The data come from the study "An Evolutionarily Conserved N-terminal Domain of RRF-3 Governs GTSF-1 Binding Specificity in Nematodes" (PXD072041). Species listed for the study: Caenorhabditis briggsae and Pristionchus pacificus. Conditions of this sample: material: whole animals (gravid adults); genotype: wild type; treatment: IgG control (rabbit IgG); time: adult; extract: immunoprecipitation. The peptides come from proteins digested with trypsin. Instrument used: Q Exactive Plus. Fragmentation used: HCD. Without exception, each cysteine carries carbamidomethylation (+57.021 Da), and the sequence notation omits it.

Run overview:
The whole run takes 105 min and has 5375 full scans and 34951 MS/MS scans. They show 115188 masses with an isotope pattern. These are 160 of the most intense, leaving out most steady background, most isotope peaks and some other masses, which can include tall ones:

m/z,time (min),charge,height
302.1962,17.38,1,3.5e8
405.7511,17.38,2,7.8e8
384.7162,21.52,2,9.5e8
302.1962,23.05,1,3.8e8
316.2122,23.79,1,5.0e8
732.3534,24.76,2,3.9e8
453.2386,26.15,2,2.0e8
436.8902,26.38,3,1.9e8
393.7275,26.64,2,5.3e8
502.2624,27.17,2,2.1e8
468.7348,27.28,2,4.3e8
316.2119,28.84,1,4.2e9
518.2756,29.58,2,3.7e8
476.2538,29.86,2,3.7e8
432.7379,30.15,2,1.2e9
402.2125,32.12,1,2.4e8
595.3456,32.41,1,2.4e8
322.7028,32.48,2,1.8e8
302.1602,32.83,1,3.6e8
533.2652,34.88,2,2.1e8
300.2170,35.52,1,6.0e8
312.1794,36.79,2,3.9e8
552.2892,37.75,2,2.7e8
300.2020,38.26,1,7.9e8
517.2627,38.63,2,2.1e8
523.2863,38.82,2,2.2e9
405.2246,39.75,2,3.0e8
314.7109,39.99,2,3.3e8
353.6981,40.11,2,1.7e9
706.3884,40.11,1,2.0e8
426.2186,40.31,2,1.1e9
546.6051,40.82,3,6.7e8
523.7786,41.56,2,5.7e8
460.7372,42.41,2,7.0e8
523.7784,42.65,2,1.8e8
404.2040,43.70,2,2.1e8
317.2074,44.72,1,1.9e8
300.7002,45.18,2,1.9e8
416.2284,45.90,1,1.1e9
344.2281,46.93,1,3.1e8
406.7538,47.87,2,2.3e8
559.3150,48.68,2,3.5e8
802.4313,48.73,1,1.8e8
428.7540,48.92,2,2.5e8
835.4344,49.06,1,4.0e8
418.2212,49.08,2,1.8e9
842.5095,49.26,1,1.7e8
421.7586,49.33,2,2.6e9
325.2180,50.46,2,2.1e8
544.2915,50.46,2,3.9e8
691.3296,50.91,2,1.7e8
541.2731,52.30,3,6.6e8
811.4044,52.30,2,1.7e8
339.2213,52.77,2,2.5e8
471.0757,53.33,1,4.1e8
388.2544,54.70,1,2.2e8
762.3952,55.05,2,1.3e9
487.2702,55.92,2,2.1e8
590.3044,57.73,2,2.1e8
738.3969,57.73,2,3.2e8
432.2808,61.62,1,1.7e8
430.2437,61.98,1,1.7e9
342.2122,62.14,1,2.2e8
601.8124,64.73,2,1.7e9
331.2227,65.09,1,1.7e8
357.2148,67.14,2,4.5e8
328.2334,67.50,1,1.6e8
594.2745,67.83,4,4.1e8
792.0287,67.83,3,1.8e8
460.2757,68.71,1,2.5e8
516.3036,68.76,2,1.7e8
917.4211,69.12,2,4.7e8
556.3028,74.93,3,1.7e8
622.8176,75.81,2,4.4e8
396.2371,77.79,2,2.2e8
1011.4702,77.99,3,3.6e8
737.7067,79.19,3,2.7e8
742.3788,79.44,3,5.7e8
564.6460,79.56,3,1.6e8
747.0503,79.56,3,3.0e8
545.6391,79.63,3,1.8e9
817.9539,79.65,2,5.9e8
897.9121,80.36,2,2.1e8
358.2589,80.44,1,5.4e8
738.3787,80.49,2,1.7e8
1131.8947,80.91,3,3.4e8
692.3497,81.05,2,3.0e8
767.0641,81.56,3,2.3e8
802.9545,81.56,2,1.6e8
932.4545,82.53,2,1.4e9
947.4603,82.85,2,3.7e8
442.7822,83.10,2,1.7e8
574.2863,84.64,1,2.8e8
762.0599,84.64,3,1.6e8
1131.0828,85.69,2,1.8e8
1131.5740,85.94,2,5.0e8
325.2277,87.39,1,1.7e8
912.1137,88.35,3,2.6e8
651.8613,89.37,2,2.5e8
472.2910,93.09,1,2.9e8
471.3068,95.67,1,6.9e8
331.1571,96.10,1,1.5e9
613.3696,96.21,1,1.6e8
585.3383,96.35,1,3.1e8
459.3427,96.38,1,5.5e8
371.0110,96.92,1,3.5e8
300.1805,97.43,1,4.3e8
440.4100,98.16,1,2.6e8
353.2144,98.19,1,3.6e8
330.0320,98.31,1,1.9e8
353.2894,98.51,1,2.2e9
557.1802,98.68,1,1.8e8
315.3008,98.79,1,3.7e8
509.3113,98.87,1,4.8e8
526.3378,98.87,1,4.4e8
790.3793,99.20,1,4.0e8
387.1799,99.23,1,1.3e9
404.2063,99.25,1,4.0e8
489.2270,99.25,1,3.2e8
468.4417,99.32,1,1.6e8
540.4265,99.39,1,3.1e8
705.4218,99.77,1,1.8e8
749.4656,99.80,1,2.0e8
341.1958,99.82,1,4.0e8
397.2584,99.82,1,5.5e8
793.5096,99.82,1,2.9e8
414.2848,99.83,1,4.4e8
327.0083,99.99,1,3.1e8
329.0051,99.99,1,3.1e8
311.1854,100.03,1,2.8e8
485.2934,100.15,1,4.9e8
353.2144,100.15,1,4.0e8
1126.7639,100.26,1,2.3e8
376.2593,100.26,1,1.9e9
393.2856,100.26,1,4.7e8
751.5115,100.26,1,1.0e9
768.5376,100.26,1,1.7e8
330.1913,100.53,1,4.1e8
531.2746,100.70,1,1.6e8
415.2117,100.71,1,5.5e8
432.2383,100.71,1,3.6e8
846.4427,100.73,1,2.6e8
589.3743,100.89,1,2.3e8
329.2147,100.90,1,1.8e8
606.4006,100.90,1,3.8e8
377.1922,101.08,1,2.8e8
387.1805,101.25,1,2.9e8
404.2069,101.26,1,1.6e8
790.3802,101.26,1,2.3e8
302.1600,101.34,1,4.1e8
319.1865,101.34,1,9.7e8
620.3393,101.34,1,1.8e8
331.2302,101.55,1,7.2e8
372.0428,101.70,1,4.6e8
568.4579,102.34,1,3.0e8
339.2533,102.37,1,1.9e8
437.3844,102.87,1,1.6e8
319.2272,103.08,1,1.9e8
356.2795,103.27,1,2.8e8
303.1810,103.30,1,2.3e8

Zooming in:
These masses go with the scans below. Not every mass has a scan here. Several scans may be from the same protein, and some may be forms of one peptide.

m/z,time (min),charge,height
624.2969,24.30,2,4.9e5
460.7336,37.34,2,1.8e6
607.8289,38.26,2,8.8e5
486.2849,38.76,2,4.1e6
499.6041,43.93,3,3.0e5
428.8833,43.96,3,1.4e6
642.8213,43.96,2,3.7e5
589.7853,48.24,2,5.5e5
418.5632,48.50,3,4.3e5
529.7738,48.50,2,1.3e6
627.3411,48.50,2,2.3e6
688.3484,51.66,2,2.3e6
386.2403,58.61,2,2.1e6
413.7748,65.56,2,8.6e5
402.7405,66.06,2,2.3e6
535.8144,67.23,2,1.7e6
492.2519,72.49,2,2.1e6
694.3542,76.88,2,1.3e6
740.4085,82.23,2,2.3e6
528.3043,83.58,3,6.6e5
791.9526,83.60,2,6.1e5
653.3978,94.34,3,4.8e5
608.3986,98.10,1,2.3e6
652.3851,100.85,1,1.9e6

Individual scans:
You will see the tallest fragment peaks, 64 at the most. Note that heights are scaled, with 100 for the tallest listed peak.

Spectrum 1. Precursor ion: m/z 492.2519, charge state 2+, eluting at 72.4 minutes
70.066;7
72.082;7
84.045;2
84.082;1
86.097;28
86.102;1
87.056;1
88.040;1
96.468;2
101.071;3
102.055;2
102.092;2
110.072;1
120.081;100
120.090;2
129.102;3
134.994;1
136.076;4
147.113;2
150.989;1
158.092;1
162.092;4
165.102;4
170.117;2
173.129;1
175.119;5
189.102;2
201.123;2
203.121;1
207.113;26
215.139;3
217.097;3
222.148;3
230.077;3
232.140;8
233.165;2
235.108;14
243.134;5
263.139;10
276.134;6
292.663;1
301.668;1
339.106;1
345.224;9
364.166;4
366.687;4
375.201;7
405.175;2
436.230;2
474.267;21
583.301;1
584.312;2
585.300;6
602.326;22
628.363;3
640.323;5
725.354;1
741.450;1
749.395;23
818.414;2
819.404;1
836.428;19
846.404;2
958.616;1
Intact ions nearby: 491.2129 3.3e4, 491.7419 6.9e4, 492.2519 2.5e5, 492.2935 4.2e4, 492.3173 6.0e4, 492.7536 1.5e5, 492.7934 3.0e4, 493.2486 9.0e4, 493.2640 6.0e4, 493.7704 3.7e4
Interpretation: FSFQEIGR, probability 0.99
Protein: Pat-4 (WBGene00091821, A0A454Y3J9, Pristionchus pacificus)
Peak identities: 175.12 -> y1 +R | 232.14 -> y2 +G | 345.22 -> y3 +I | 474.27 -> y4 +E | 602.33 -> y5 +Q | 301.67 -> y5 2+ | 749.40 -> y6 +F | 375.20 -> y6 2+ | 836.43 -> y7 +S | 235.11 -> b2 +FS | 158.09 -> y1-NH3 | 584.31 -> y5-H2O | 585.30 -> y5-NH3 | 292.66 -> y5-H2O 2+ | 366.69 -> y6-NH3 2+ | 818.41 -> y7-H2O | 819.40 -> y7-NH3 | 217.10 -> b2-H2O | 364.17 -> b3-H2O | 207.11 -> a2 | 215.14 -> internal-EI-CO | 243.13 -> internal-EI | 276.13 -> internal-FQ | 405.18 -> internal-FQE | 84.05 -> immonium E-H2O | 86.10 -> immonium L/I | 101.07 -> immonium Q | 102.06 -> immonium E | 120.08 -> immonium F

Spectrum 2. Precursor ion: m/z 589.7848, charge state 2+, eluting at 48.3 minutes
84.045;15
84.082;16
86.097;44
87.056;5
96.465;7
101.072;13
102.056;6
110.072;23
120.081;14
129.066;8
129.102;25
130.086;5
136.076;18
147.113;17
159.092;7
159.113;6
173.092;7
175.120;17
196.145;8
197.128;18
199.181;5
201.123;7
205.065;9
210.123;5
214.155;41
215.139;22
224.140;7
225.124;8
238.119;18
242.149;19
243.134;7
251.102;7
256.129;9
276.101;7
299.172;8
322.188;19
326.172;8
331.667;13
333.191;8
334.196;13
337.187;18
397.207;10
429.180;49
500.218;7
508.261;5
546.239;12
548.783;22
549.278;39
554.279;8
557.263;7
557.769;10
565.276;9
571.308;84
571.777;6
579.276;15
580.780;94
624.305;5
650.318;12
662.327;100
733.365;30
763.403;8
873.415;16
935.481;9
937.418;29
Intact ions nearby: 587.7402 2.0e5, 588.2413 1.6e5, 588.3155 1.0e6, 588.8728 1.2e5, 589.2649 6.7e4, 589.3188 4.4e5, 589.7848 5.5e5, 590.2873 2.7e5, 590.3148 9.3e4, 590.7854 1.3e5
Interpretation: QLGM(+15.99)APGGEFR, probability 0.99
Protein: TraB domain-containing protein (WBGene00304480, A0A8R1Z2S9, Pristionchus pacificus)
Peak identities: 175.12 -> y1 +R | 322.19 -> y2 +F | 565.28 -> y5 +GGE | 662.33 -> y6 +P | 331.67 -> y6 2+ | 733.37 -> y7 +A | 937.42 -> y9 +GM(+15.99) | 242.15 -> b2 +QL | 299.17 -> b3 +G | 224.14 -> b2-H2O | 225.12 -> b2-NH3 | 429.18 -> b4-NH3 | 500.22 -> b5-NH3 | 101.07 -> a1 | 214.16 -> a2 | 580.78 -> prec-H2O 2+ | 205.07 -> internal-GM(+15.99) | 276.10 -> internal-GM(+15.99)A | 84.05 -> immonium E-H2O | 86.10 -> immonium L/I | 102.06 -> immonium E | 120.08 -> immonium F

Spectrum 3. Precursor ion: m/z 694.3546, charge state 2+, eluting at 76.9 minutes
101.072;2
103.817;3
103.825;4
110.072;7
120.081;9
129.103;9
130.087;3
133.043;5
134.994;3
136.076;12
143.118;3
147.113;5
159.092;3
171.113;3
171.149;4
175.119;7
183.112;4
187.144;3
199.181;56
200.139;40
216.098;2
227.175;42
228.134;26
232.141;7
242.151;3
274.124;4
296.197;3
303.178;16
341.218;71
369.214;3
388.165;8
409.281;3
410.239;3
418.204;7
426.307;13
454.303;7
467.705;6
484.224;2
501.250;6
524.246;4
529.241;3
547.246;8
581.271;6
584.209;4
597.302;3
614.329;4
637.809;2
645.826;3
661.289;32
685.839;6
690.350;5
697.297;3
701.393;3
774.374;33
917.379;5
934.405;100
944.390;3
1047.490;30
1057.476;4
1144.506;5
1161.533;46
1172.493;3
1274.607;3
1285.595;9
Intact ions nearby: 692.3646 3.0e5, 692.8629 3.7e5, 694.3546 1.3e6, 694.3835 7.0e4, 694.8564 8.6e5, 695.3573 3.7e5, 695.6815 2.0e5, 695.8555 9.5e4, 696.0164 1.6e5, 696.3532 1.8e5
Interpretation: LLNICLNEDAGR, probability 0.99
Protein: Pat-4 (WBGene00091821, A0A454Y3J9, Pristionchus pacificus)
Peak identities: 175.12 -> y1 +R | 232.14 -> y2 +G | 303.18 -> y3 +A | 418.20 -> y4 +D | 547.25 -> y5 +E | 661.29 -> y6 +N | 774.37 -> y7 +L | 934.41 -> y8 +C | 467.71 -> y8 2+ | 1047.49 -> y9 +I | 524.25 -> y9 2+ | 1161.53 -> y10 +N | 581.27 -> y10 2+ | 1274.61 -> y11 +L | 637.81 -> y11 2+ | 227.18 -> b2 +LL | 341.22 -> b3 +N | 454.30 -> b4 +I | 614.33 -> b5 +C | 529.24 -> y5-H2O | 917.38 -> y8-NH3 | 1144.51 -> y10-NH3 | 597.30 -> b5-NH3 | 199.18 -> a2 | 426.31 -> a4 | 685.84 -> prec-NH3 2+ | 200.14 -> internal-LN-CO | 228.13 -> internal-LN | 274.12 -> internal-IC | 388.17 -> internal-NIC | 501.25 -> internal-LNIC | 133.04 -> immonium C(cam)

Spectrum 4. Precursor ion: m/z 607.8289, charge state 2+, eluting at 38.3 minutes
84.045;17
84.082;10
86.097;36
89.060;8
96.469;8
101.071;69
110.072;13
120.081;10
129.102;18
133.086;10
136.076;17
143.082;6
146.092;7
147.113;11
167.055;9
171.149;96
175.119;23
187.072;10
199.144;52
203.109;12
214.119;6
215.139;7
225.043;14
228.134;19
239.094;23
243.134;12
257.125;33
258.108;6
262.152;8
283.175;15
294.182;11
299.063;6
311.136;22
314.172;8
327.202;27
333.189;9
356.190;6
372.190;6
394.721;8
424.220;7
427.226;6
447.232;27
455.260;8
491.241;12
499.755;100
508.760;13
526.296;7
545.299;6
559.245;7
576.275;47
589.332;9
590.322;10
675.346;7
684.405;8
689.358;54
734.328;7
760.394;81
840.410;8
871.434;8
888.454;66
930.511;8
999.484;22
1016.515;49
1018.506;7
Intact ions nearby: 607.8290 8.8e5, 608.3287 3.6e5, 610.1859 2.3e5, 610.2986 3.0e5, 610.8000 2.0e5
Interpretation: VVQQALENASR, probability 0.99
Protein: Pgp-9 (WBGene00096839, A0A2A6CBD8, Pristionchus pacificus)
Peak identities: 175.12 -> y1 +R | 262.15 -> y2 +S | 333.19 -> y3 +A | 447.23 -> y4 +N | 576.28 -> y5 +E | 689.36 -> y6 +L | 760.39 -> y7 +A | 888.45 -> y8 +Q | 1016.52 -> y9 +Q | 508.76 -> y9 2+ | 199.14 -> b2 +VV | 327.20 -> b3 +Q | 455.26 -> b4 +Q | 526.30 -> b5 +A | 559.25 -> y5-NH3 | 372.19 -> y7-NH3 2+ | 871.43 -> y8-NH3 | 999.48 -> y9-NH3 | 499.76 -> y9-H2O 2+ | 171.15 -> a2 | 215.14 -> internal-LE-CO | 228.13 -> internal-VQ | 243.13 -> internal-LE | 257.13 -> internal-QQ | 314.17 -> internal-ALE | 84.05 -> immonium E-H2O | 86.10 -> immonium L/I | 101.07 -> immonium Q

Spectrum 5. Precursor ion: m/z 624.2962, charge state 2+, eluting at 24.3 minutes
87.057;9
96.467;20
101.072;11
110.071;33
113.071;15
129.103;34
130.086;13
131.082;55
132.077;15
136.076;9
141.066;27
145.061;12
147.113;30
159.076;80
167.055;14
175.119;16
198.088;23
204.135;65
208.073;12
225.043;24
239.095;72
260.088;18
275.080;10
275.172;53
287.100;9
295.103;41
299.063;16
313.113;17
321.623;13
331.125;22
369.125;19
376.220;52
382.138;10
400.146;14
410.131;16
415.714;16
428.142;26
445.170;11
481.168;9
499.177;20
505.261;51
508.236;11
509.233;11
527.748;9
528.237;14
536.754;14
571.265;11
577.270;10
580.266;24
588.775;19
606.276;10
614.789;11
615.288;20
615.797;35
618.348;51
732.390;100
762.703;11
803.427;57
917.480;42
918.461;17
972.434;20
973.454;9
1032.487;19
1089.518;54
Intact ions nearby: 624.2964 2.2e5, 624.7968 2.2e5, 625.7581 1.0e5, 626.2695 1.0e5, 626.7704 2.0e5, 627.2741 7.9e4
Interpretation: ASGDNANLETAGK, probability 0.99
Protein: Pgp-9 (WBGene00096839, A0A2A6CBD8, Pristionchus pacificus)
Peak identities: 147.11 -> y1 +K | 204.14 -> y2 +G | 275.17 -> y3 +A | 376.22 -> y4 +T | 505.26 -> y5 +E | 618.35 -> y6 +L | 732.39 -> y7 +N | 803.43 -> y8 +A | 917.48 -> y9 +N | 1032.49 -> y10 +D | 1089.52 -> y11 +G | 588.78 -> y12 2+ +S | 159.08 -> b2 +AS | 331.13 -> b4 +GD | 445.17 -> b5 +N | 129.10 -> y1-H2O | 130.09 -> y1-NH3 | 508.24 -> y10-NH3 2+ | 536.75 -> y11-NH3 2+ | 580.27 -> y12-NH3 2+ | 141.07 -> b2-H2O | 198.09 -> b3-H2O | 313.11 -> b4-H2O | 428.14 -> b5-NH3 | 499.18 -> b6-NH3 | 131.08 -> a2 | 615.29 -> prec-H2O 2+ | 145.06 -> internal-SG | 260.09 -> internal-SGD | 287.10 -> internal-GDN | 87.06 -> immonium N

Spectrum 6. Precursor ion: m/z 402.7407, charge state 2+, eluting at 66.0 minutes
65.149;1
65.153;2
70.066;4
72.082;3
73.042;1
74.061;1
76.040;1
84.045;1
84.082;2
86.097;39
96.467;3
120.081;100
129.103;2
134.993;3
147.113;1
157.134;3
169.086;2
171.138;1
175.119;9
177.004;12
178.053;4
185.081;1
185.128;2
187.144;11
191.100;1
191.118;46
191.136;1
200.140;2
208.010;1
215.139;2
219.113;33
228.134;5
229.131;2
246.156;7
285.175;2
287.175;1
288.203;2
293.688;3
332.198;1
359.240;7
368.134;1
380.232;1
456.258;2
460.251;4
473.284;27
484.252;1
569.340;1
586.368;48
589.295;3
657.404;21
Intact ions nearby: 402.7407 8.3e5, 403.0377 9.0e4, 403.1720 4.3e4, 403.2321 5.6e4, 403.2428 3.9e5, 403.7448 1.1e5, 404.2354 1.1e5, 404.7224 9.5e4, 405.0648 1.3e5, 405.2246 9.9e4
Interpretation: FALNIAR, probability 0.99
Protein: Pat-4 (WBGene00091821, A0A454Y3J9, Pristionchus pacificus)
Peak identities: 175.12 -> y1 +R | 246.16 -> y2 +A | 359.24 -> y3 +I | 473.28 -> y4 +N | 586.37 -> y5 +L | 293.69 -> y5 2+ | 657.40 -> y6 +A | 219.11 -> b2 +FA | 332.20 -> b3 +L | 229.13 -> y2-NH3 | 456.26 -> y4-NH3 | 569.34 -> y5-NH3 | 285.18 -> y5-NH3 2+ | 191.12 -> a2 | 157.13 -> internal-AL-CO | 185.13 -> internal-AL | 200.14 -> internal-LN-CO | 228.13 -> internal-LN | 86.10 -> immonium L/I | 120.08 -> immonium F

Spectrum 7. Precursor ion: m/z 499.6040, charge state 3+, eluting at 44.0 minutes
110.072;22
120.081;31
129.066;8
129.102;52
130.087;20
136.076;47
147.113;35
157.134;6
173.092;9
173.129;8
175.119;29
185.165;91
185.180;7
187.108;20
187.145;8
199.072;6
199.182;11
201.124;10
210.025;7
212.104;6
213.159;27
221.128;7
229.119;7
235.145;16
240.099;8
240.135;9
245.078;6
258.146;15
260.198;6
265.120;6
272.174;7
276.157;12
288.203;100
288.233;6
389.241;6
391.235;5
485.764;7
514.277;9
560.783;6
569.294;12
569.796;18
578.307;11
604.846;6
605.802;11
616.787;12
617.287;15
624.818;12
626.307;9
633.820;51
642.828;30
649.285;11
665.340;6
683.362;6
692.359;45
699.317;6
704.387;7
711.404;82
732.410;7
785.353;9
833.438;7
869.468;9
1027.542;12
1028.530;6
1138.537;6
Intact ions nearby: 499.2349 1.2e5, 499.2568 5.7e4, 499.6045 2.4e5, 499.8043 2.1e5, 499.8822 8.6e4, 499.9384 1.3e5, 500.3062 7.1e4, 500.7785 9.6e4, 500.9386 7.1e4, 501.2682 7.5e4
Interpretation: IVEQGTHTELLEK, probability 0.99
Protein: Pgp-9 (WBGene00096839, A0A2A6CBD8, Pristionchus pacificus)
Peak identities: 147.11 -> y1 +K | 276.16 -> y2 +E | 389.24 -> y3 +L | 732.41 -> y6 +TEL | 869.47 -> y7 +H | 485.76 -> y8 2+ +T | 1027.54 -> y9 +G | 514.28 -> y9 2+ | 578.31 -> y10 2+ +Q | 642.83 -> y11 2+ +E | 692.36 -> y12 2+ +V | 213.16 -> b2 +IV | 129.10 -> y1-H2O | 130.09 -> y1-NH3 | 258.15 -> y2-H2O | 569.29 -> y10-H2O 2+ | 569.80 -> y10-NH3 2+ | 633.82 -> y11-H2O 2+ | 683.36 -> y12-H2O 2+ | 185.17 -> a2 | 201.12 -> internal-VE-CO | 229.12 -> internal-VE | 110.07 -> immonium H

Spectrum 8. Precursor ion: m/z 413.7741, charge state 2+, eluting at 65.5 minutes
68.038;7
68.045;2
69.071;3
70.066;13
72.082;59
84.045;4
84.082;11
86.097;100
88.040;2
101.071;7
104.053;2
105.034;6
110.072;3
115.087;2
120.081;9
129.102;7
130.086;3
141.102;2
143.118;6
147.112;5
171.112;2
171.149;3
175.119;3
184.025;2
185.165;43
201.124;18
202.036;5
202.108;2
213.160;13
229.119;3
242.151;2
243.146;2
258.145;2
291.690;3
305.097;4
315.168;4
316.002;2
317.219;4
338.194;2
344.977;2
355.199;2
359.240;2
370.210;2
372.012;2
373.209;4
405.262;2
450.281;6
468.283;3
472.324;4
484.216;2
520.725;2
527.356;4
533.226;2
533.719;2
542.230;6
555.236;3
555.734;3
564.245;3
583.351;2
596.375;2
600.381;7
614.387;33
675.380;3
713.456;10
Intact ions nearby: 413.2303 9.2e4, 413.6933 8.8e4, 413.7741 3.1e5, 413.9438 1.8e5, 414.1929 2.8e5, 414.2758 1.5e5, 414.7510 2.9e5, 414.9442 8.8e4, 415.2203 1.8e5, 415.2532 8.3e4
Interpretation: IVSPLGLK, probability 0.70
Protein: FAD dependent oxidoreductase (WBGene00117136, A0A2A6BHI3, Pristionchus pacificus), if the peptide is right
Peak identities: 147.11 -> y1 +K | 317.22 -> y3 +GL | 527.36 -> y5 +PL | 614.39 -> y6 +S | 713.46 -> y7 +V | 213.16 -> b2 +IV | 129.10 -> y1-H2O | 130.09 -> y1-NH3 | 596.38 -> y6-H2O | 185.17 -> a2 | 405.26 -> prec-NH3 2+ | 143.12 -> internal-LG-CO | 171.11 -> internal-LG | 355.20 -> internal-SPLG | 70.07 -> immonium P | 72.08 -> immonium V | 84.08 -> immonium K-NH3 | 86.10 -> immonium L/I

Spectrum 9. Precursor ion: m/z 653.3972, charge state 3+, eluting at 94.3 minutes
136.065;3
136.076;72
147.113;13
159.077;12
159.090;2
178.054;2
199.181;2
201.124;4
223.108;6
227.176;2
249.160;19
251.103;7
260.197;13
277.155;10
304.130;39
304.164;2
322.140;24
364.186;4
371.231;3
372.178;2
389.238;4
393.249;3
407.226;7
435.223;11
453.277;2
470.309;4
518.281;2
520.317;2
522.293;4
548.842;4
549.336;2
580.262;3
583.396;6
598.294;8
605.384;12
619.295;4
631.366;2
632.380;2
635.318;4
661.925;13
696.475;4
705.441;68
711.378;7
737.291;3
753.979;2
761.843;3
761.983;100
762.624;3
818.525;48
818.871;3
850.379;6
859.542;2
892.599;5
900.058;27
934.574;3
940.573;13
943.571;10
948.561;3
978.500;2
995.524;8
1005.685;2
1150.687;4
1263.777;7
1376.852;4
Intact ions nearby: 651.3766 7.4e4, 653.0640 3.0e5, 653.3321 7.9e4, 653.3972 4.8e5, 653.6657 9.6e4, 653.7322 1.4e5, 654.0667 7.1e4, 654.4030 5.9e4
Interpretation: ASYLLSLLRPVIIEELK as its M+1 isotope, probability 0.99
Protein: FAD dependent oxidoreductase (WBGene00117136, A0A2A6BHI3, Pristionchus pacificus)
Peak identities: 147.11 -> y1 +K | 260.20 -> y2 +L | 389.24 -> y3 +E | 518.28 -> y4 +E | 631.37 -> y5 +I | 940.57 -> y8 +PVI | 548.84 -> y9 2+ +R | 605.38 -> y10 2+ +L | 661.93 -> y11 2+ +L | 705.44 -> y12 2+ +S | 761.98 -> y13 2+ +L | 818.53 -> y14 2+ +L | 900.06 -> y15 2+ +Y | 943.57 -> y16 2+ +S | 159.08 -> b2 +AS | 322.14 -> b3 +Y | 435.22 -> b4 +L | 371.23 -> y3-H2O | 934.57 -> y16-H2O 2+ | 304.13 -> b3-H2O | 407.23 -> a4 | 199.18 -> internal-LL-CO | 201.12 -> internal-LS | 223.11 -> internal-SY-CO | 227.18 -> internal-LL | 249.16 -> internal-YL-CO | 251.10 -> internal-SY | 277.16 -> internal-YL | 364.19 -> internal-SYL | 372.18 -> internal-IEE | 470.31 -> internal-SLLR | 136.08 -> immonium Y

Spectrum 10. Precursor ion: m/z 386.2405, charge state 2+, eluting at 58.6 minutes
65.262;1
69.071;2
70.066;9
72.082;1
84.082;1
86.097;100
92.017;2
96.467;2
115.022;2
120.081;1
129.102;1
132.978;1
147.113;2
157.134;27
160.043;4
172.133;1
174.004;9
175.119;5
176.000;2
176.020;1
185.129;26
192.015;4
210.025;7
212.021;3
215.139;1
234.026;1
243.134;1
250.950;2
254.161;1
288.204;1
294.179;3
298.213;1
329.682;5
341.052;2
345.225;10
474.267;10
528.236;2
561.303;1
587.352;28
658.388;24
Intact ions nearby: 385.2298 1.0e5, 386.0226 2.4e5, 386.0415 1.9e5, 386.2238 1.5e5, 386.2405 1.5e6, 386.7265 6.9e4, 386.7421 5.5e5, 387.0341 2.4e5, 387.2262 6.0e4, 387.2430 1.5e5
Interpretation: IALEGLR, probability 0.98
Protein: Pat-4 (WBGene00091821, A0A454Y3J9, Pristionchus pacificus)
Peak identities: 175.12 -> y1 +R | 288.20 -> y2 +L | 345.23 -> y3 +G | 474.27 -> y4 +E | 587.35 -> y5 +L | 294.18 -> y5 2+ | 658.39 -> y6 +A | 185.13 -> b2 +IA | 298.21 -> b3 +L | 157.13 -> a2 | 215.14 -> internal-LE-CO | 243.13 -> internal-LE | 86.10 -> immonium L/I

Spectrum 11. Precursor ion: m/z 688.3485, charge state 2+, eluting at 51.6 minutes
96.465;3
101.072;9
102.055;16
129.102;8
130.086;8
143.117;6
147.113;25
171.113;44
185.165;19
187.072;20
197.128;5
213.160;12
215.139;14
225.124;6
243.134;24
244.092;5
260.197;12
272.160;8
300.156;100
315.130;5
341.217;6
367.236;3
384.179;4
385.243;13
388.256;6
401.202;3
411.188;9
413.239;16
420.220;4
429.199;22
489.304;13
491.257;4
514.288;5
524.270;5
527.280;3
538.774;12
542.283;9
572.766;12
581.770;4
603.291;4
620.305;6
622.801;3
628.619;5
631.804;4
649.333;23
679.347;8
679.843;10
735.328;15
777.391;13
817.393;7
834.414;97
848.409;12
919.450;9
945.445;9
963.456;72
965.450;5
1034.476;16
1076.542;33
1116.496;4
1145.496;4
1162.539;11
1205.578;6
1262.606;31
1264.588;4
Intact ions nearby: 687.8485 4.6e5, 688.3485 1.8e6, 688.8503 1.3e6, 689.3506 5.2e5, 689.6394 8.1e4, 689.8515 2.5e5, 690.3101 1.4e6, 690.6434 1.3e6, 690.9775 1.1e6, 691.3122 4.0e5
Interpretation: IVQDALDEASTGR as its M+1 isotope, probability 0.99
Protein: Pgp-9 (WBGene00096839, A0A2A6CBD8, Pristionchus pacificus)
Peak identities: 420.22 -> y4 | 491.26 -> y5 +A | 620.31 -> y6 +E | 735.33 -> y7 +D | 848.41 -> y8 +L | 919.45 -> y9 +A | 1034.48 -> y10 +D | 1162.54 -> y11 +Q | 581.77 -> y11 2+ | 213.16 -> b2 +IV | 341.22 -> b3 +Q | 527.28 -> b5 +DA | 572.77 -> y11-H2O 2+ | 185.17 -> a2 | 101.07 -> immonium Q | 102.06 -> immonium E

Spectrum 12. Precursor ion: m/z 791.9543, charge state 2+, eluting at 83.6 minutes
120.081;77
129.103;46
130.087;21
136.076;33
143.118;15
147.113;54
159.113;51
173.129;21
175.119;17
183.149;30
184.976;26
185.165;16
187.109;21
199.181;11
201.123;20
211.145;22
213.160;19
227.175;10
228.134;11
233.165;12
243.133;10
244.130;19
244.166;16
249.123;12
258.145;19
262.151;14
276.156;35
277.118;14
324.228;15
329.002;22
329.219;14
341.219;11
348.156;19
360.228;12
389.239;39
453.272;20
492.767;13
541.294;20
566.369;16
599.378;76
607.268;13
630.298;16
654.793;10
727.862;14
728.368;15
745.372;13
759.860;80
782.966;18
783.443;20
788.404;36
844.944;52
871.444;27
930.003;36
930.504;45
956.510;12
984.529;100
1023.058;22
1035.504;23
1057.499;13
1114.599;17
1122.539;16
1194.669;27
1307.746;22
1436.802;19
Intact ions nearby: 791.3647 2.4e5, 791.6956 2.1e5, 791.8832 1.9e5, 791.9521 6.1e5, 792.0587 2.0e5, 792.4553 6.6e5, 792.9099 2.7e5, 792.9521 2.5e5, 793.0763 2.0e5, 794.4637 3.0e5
Interpretation: RPNFDQIIPILEK, probability 0.99
Protein: Pat-4 (WBGene00091821, A0A454Y3J9, Pristionchus pacificus)
Peak identities: 147.11 -> y1 +K | 276.16 -> y2 +E | 389.24 -> y3 +L | 599.38 -> y5 +PI | 630.30 -> b5 | 871.44 -> b7 +QI | 984.53 -> b8 +I | 492.77 -> b8 2+ | 541.29 -> b9 2+ +P | 1194.67 -> b10 +I | 1307.75 -> b11 +L | 1436.80 -> b12 +E | 129.10 -> y1-H2O | 130.09 -> y1-NH3 | 258.15 -> y2-H2O | 783.44 -> prec-NH3 2+ | 324.23 -> internal-IIP | 453.27 -> internal-PILE | 120.08 -> immonium F

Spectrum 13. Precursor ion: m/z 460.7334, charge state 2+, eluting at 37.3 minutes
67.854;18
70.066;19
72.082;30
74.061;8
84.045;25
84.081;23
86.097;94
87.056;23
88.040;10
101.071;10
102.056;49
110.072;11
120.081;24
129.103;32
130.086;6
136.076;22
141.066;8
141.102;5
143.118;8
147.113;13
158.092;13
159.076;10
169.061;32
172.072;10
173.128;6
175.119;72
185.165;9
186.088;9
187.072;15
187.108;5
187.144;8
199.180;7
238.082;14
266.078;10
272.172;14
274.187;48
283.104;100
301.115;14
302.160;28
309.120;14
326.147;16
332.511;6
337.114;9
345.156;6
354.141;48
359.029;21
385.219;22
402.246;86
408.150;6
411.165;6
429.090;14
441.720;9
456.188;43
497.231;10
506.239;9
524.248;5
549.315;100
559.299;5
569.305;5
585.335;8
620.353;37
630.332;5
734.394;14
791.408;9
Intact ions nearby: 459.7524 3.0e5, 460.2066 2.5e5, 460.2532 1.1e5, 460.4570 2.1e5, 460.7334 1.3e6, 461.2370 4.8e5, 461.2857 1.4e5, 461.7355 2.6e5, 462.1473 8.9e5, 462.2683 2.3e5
Interpretation: EGNAFQVR, probability 0.99
Protein: Pat-4 (WBGene00091821, A0A454Y3J9, Pristionchus pacificus)
Peak identities: 175.12 -> y1 +R | 274.19 -> y2 +V | 402.25 -> y3 +Q | 549.32 -> y4 +F | 620.35 -> y5 +A | 734.39 -> y6 +N | 187.07 -> b2 +EG | 301.12 -> b3 +N | 158.09 -> y1-NH3 | 385.22 -> y3-NH3 | 169.06 -> b2-H2O | 283.10 -> b3-H2O | 354.14 -> b4-H2O | 102.06 -> a1 | 159.08 -> a2 | 172.07 -> internal-GN | 186.09 -> internal-NA | 72.08 -> immonium V | 84.05 -> immonium E-H2O | 87.06 -> immonium N | 101.07 -> immonium Q | 120.08 -> immonium F

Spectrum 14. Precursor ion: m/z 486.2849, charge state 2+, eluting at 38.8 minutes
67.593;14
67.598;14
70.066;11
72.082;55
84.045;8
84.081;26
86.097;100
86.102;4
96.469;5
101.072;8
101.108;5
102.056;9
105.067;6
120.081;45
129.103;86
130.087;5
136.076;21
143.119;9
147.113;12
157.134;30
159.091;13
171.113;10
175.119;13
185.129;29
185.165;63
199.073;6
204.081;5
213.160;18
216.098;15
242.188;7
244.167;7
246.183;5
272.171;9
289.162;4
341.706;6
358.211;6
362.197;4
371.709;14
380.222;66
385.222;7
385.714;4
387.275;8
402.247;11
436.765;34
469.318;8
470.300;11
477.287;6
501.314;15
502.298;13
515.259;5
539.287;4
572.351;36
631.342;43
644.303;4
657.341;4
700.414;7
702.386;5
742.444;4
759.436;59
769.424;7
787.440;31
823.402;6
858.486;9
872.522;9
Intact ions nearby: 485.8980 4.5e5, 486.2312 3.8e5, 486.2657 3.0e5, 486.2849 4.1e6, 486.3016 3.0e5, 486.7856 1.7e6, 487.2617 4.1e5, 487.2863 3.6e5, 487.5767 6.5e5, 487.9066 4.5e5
Interpretation: LASQAVLNR, probability 0.99
Protein: FAD dependent oxidoreductase (WBGene00117136, A0A2A6BHI3, Pristionchus pacificus)
Peak identities: 175.12 -> y1 +R | 289.16 -> y2 +N | 402.25 -> y3 +L | 501.31 -> y4 +V | 572.35 -> y5 +A | 700.41 -> y6 +Q | 787.44 -> y7 +S | 858.49 -> y8 +A | 185.13 -> b2 +LA | 385.22 -> y3-NH3 | 769.42 -> y7-H2O | 385.71 -> y7-NH3 2+ | 157.13 -> a2 | 244.17 -> a3 | 477.29 -> prec-H2O 2+ | 72.08 -> immonium V | 84.05 -> immonium Q-NH3 | 86.10 -> immonium L/I | 101.07 -> immonium Q
Likely co-fragmented peptide: VLKEDVLR/2 at m/z 486.30, with 213.16 -> b2 | 387.28 -> y3 | 470.30 -> b4 | 502.30 -> y4 | 631.34 -> y5 | 759.44 -> y6 | 872.52 -> y7

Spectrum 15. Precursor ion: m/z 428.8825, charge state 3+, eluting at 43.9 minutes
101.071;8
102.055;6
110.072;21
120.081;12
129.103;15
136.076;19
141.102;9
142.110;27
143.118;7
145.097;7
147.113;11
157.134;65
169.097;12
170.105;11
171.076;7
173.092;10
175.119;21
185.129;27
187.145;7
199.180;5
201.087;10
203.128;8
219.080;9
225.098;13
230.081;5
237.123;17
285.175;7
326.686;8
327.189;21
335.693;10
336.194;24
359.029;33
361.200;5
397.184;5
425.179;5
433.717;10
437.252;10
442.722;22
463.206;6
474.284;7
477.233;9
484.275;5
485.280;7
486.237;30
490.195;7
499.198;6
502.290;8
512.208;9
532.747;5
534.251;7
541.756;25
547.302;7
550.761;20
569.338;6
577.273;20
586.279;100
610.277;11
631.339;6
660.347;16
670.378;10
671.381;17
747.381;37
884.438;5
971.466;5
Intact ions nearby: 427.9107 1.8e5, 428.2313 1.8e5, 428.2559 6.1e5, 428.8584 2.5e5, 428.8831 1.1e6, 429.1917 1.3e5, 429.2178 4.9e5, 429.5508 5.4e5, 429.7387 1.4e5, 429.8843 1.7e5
Interpretation: IAESHSGELWR, probability 0.99
Protein: Pat-4 (WBGene00091821, A0A454Y3J9, Pristionchus pacificus)
Peak identities: 175.12 -> y1 +R | 361.20 -> y2 +W | 474.28 -> y3 +L | 660.35 -> y5 +GE | 747.38 -> y6 +S | 884.44 -> y7 +H | 442.72 -> y7 2+ | 971.47 -> y8 +S | 486.24 -> y8 2+ | 550.76 -> y9 2+ +E | 586.28 -> y10 2+ +A | 185.13 -> b2 +IA | 433.72 -> y7-H2O 2+ | 477.23 -> y8-H2O 2+ | 541.76 -> y9-H2O 2+ | 577.27 -> y10-H2O 2+ | 157.13 -> a2 | 173.09 -> internal-AE-CO | 201.09 -> internal-AE | 225.10 -> internal-SH | 425.18 -> internal-AESH | 102.06 -> immonium E | 110.07 -> immonium H

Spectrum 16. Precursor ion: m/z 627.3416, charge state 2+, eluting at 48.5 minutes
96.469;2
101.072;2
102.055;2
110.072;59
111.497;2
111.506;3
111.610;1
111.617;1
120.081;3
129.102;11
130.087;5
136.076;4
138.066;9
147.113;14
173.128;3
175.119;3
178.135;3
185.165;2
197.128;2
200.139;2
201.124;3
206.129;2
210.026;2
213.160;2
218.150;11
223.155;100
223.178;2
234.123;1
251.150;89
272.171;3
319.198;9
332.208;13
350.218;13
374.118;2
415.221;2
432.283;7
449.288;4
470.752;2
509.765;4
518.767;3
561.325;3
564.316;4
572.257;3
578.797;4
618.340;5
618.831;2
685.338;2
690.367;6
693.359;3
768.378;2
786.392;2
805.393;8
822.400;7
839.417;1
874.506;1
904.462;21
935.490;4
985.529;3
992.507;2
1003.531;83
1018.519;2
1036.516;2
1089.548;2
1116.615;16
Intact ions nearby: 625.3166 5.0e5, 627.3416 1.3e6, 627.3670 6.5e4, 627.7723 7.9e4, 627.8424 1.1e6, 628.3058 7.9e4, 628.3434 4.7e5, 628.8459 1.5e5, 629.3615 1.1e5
Interpretation: HIVVDEELTAK, probability 0.99
Protein: Pat-4 (WBGene00091821, A0A454Y3J9, Pristionchus pacificus)
Peak identities: 147.11 -> y1 +K | 218.15 -> y2 +A | 319.20 -> y3 +T | 432.28 -> y4 +L | 561.33 -> y5 +E | 690.37 -> y6 +E | 805.39 -> y7 +D | 904.46 -> y8 +V | 1003.53 -> y9 +V | 1116.62 -> y10 +I | 251.15 -> b2 +HI | 350.22 -> b3 +V | 449.29 -> b4 +V | 564.32 -> b5 +D | 693.36 -> b6 +E | 822.40 -> b7 +E | 935.49 -> b8 +L | 518.77 -> b9 2+ +T | 129.10 -> y1-H2O | 130.09 -> y1-NH3 | 200.14 -> y2-H2O | 201.12 -> y2-NH3 | 985.53 -> y9-H2O | 332.21 -> b3-H2O | 1018.52 -> b9-H2O | 509.77 -> b9-H2O 2+ | 1089.55 -> b10-H2O | 223.16 -> a2 | 618.34 -> prec-H2O 2+ | 618.83 -> prec-NH3 2+ | 185.17 -> internal-IV-CO | 213.16 -> internal-IV | 374.12 -> internal-DEE | 415.22 -> internal-ELTA | 102.06 -> immonium E | 110.07 -> immonium H

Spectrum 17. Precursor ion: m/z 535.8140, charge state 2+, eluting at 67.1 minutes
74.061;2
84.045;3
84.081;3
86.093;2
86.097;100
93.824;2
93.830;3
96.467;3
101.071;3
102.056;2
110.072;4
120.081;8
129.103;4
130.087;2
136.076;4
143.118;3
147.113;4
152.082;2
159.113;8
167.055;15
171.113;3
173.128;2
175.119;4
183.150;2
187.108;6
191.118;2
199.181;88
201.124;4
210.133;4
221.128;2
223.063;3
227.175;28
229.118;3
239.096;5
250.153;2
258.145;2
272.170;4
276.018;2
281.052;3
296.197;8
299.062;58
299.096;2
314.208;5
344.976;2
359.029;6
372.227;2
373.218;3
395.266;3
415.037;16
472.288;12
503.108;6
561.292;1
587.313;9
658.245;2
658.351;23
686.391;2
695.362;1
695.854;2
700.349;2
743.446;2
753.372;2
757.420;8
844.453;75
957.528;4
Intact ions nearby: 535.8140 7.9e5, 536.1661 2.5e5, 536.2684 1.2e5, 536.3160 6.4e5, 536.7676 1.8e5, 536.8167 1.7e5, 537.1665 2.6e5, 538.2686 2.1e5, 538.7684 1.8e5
Interpretation: IISVADVTPR, probability 0.99
Protein: Pat-4 (WBGene00091821, A0A454Y3J9, Pristionchus pacificus)
Peak identities: 175.12 -> y1 +R | 272.17 -> y2 +P | 373.22 -> y3 +T | 472.29 -> y4 +V | 587.31 -> y5 +D | 658.35 -> y6 +A | 757.42 -> y7 +V | 844.45 -> y8 +S | 957.53 -> y9 +I | 227.18 -> b2 +II | 314.21 -> b3 +S | 296.20 -> b3-H2O | 395.27 -> b4-H2O | 199.18 -> a2 | 143.12 -> internal-VA-CO | 159.11 -> internal-SV-CO | 171.11 -> internal-VA | 173.13 -> internal-IS-CO | 187.11 -> internal-SV | 201.12 -> internal-IS | 258.15 -> internal-SVA | 74.06 -> immonium T | 86.10 -> immonium L/I

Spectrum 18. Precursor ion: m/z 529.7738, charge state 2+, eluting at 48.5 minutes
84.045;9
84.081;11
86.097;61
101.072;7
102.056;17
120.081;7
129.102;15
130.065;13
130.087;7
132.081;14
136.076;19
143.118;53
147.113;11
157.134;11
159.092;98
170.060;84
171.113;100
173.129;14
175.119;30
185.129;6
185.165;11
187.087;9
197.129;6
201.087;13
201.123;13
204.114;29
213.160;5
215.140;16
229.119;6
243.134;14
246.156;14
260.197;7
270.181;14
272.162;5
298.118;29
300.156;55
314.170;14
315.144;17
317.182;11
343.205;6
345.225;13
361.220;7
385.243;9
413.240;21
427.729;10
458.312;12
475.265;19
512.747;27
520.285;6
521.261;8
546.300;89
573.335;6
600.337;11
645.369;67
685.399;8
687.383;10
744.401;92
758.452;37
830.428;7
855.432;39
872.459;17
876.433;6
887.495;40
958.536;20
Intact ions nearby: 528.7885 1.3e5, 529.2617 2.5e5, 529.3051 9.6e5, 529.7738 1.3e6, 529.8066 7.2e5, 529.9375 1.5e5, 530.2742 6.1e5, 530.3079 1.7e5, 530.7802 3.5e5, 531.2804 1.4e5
Interpretation: WQGNDIVAR, probability 0.99
Protein: Pat-4 (WBGene00091821, A0A454Y3J9, Pristionchus pacificus)
Peak identities: 175.12 -> y1 +R | 246.16 -> y2 +A | 345.23 -> y3 +V | 458.31 -> y4 +I | 573.34 -> y5 +D | 687.38 -> y6 +N | 744.40 -> y7 +G | 872.46 -> y8 +Q | 315.14 -> b2 +WQ | 855.43 -> y8-NH3 | 427.73 -> y8-H2O 2+ | 298.12 -> b2-NH3 | 521.26 -> prec-NH3 2+ | 84.05 -> immonium Q-NH3 | 86.10 -> immonium L/I | 101.07 -> immonium Q | 159.09 -> immonium W
Likely co-fragmented peptide: VAELVANSVR/2 at m/z 529.30, with 171.11 -> b2 | 300.16 -> b3 | 361.22 -> y3 | 413.24 -> b4 | 475.27 -> y4 | 546.30 -> y5 | 645.37 -> y6 | 758.45 -> y7 | 887.50 -> y8 | 958.54 -> y9

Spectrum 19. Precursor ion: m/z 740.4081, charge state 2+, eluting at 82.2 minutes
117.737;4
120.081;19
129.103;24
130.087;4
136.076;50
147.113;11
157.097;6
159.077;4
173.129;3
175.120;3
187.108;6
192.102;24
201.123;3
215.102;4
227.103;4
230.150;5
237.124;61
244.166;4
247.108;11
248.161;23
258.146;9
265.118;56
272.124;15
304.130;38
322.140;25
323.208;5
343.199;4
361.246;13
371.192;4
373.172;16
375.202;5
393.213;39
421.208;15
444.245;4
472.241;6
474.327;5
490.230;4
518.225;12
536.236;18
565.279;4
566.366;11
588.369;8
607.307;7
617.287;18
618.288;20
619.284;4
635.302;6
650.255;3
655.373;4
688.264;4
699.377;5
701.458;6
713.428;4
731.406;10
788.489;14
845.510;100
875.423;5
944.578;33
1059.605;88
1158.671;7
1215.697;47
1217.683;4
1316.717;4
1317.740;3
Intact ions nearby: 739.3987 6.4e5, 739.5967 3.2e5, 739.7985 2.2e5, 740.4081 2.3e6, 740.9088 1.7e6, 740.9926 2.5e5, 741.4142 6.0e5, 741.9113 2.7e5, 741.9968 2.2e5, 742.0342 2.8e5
Interpretation: YTGVDVGSLNLITK, probability 0.99
Protein: Pat-4 (WBGene00091821, A0A454Y3J9, Pristionchus pacificus)
Peak identities: 147.11 -> y1 +K | 248.16 -> y2 +T | 361.25 -> y3 +I | 474.33 -> y4 +L | 588.37 -> y5 +N | 701.46 -> y6 +L | 788.49 -> y7 +S | 845.51 -> y8 +G | 944.58 -> y9 +V | 1059.61 -> y10 +D | 1158.67 -> y11 +V | 1215.70 -> y12 +G | 265.12 -> b2 +YT | 322.14 -> b3 +G | 421.21 -> b4 +V | 536.24 -> b5 +D | 635.30 -> b6 +V | 129.10 -> y1-H2O | 130.09 -> y1-NH3 | 230.15 -> y2-H2O | 247.11 -> b2-H2O | 304.13 -> b3-H2O | 518.23 -> b5-H2O | 237.12 -> a2 | 393.21 -> a4 | 607.31 -> a6 | 731.41 -> prec-H2O 2+ | 157.10 -> internal-GV | 159.08 -> internal-TG | 173.13 -> internal-SL-CO | 187.11 -> internal-VD-CO | 201.12 -> internal-SL | 215.10 -> internal-VD | 258.15 -> internal-TGV | 272.12 -> internal-GVD | 371.19 -> internal-GVDV | 373.17 -> internal-TGVD | 136.08 -> immonium Y

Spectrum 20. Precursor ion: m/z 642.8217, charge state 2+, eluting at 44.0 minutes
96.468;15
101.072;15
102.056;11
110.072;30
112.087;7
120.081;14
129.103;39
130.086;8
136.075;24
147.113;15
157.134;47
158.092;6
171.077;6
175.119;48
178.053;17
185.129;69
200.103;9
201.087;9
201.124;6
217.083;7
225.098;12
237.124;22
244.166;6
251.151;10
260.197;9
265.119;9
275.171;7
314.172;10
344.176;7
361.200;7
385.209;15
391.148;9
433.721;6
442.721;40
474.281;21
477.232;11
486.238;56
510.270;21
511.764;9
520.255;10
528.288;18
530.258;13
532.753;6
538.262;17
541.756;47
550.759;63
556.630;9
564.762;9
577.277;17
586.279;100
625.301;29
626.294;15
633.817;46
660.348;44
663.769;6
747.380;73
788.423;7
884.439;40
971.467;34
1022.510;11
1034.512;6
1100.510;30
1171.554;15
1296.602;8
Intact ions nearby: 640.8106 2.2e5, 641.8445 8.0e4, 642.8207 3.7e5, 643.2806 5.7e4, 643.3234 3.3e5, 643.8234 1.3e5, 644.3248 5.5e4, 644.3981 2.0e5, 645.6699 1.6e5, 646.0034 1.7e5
The same neutral mass as scan 15, at another charge and at about the same time. The peaks in common include that scan's y5, y6, y7, y7 2+, y8, y8 2+, y9 2+ and y10 2+.
Interpretation: IAESHSGELWR, probability 0.99
Protein: Pat-4 (WBGene00091821, A0A454Y3J9, Pristionchus pacificus)
Peak identities: 175.12 -> y1 +R | 361.20 -> y2 +W | 474.28 -> y3 +L | 660.35 -> y5 +GE | 747.38 -> y6 +S | 884.44 -> y7 +H | 442.72 -> y7 2+ | 971.47 -> y8 +S | 486.24 -> y8 2+ | 1100.51 -> y9 +E | 550.76 -> y9 2+ | 1171.55 -> y10 +A | 586.28 -> y10 2+ | 185.13 -> b2 +IA | 314.17 -> b3 +E | 538.26 -> b5 +SH | 625.30 -> b6 +S | 158.09 -> y1-NH3 | 344.18 -> y2-NH3 | 433.72 -> y7-H2O 2+ | 477.23 -> y8-H2O 2+ | 541.76 -> y9-H2O 2+ | 577.28 -> y10-H2O 2+ | 520.26 -> b5-H2O | 157.13 -> a2 | 510.27 -> a5 | 633.82 -> prec-H2O 2+ | 201.09 -> internal-AE | 217.08 -> internal-ES | 225.10 -> internal-SH | 102.06 -> immonium E | 110.07 -> immonium H | 112.09 -> immonium R-NH3

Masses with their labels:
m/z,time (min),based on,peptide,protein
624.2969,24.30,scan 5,ASGDNANLETAGK,Pgp-9 (A0A2A6CBD8)
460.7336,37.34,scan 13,EGNAFQVR,Pat-4 (A0A454Y3J9)
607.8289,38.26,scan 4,VVQQALENASR,Pgp-9 (A0A2A6CBD8)
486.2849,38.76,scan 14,LASQAVLNR,FAD dependent oxidoreductase (A0A2A6BHI3)
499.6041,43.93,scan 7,IVEQGTHTELLEK,Pgp-9 (A0A2A6CBD8)
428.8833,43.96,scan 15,IAESHSGELWR,Pat-4 (A0A454Y3J9)
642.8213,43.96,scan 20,IAESHSGELWR,Pat-4 (A0A454Y3J9)
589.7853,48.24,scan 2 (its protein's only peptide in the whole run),QLGM(+15.99)APGGEFR,TraB domain-containing protein (A0A8R1Z2S9) (rests on one peptide)
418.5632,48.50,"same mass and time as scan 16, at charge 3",HIVVDEELTAK,Pat-4 (A0A454Y3J9)
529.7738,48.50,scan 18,WQGNDIVAR,Pat-4 (A0A454Y3J9)
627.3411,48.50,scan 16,HIVVDEELTAK,Pat-4 (A0A454Y3J9)
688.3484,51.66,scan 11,IVQDALDEASTGR as its M+1 isotope,Pgp-9 (A0A2A6CBD8)
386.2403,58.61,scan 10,IALEGLR,Pat-4 (A0A454Y3J9)
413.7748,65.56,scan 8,IVSPLGLK (uncertain),"FAD dependent oxidoreductase (A0A2A6BHI3), if the peptide is right"
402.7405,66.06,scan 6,FALNIAR,Pat-4 (A0A454Y3J9)
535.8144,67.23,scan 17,IISVADVTPR,Pat-4 (A0A454Y3J9)
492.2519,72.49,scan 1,FSFQEIGR,Pat-4 (A0A454Y3J9)
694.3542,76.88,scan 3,LLNICLNEDAGR,Pat-4 (A0A454Y3J9)
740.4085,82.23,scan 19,YTGVDVGSLNLITK,Pat-4 (A0A454Y3J9)
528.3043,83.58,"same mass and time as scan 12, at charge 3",RPNFDQIIPILEK,Pat-4 (A0A454Y3J9)
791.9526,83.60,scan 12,RPNFDQIIPILEK,Pat-4 (A0A454Y3J9)
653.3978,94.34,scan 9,ASYLLSLLRPVIIEELK as its M+1 isotope,FAD dependent oxidoreductase (A0A2A6BHI3)
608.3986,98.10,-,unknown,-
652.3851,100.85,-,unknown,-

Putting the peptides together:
- Scans 1, 3, 6, 10, 12, 13, 15, 16, 17, 18, 19 and 20: 11 peptides of Pat-4 (WBGene00091821, A0A454Y3J9, Pristionchus pacificus). These scans cover residues 27-34, 202-226, 229-247, 312-318, 339-349, 357-364, 419-425 and 439-463 of its 466 residues.
- Scans 4, 5, 7 and 11: 4 peptides of Pgp-9 (WBGene00096839, A0A2A6CBD8, Pristionchus pacificus). These scans cover residues 586-596, 901-913, 1228-1240 and 1266-1278 of its 2990 residues.
- Scans 9 and 14: 2 peptides of FAD dependent oxidoreductase (WBGene00117136, A0A2A6BHI3, Pristionchus pacificus). These scans cover residues 71-87 and 538-546 of its 546 residues. Scan 8 may belong here too.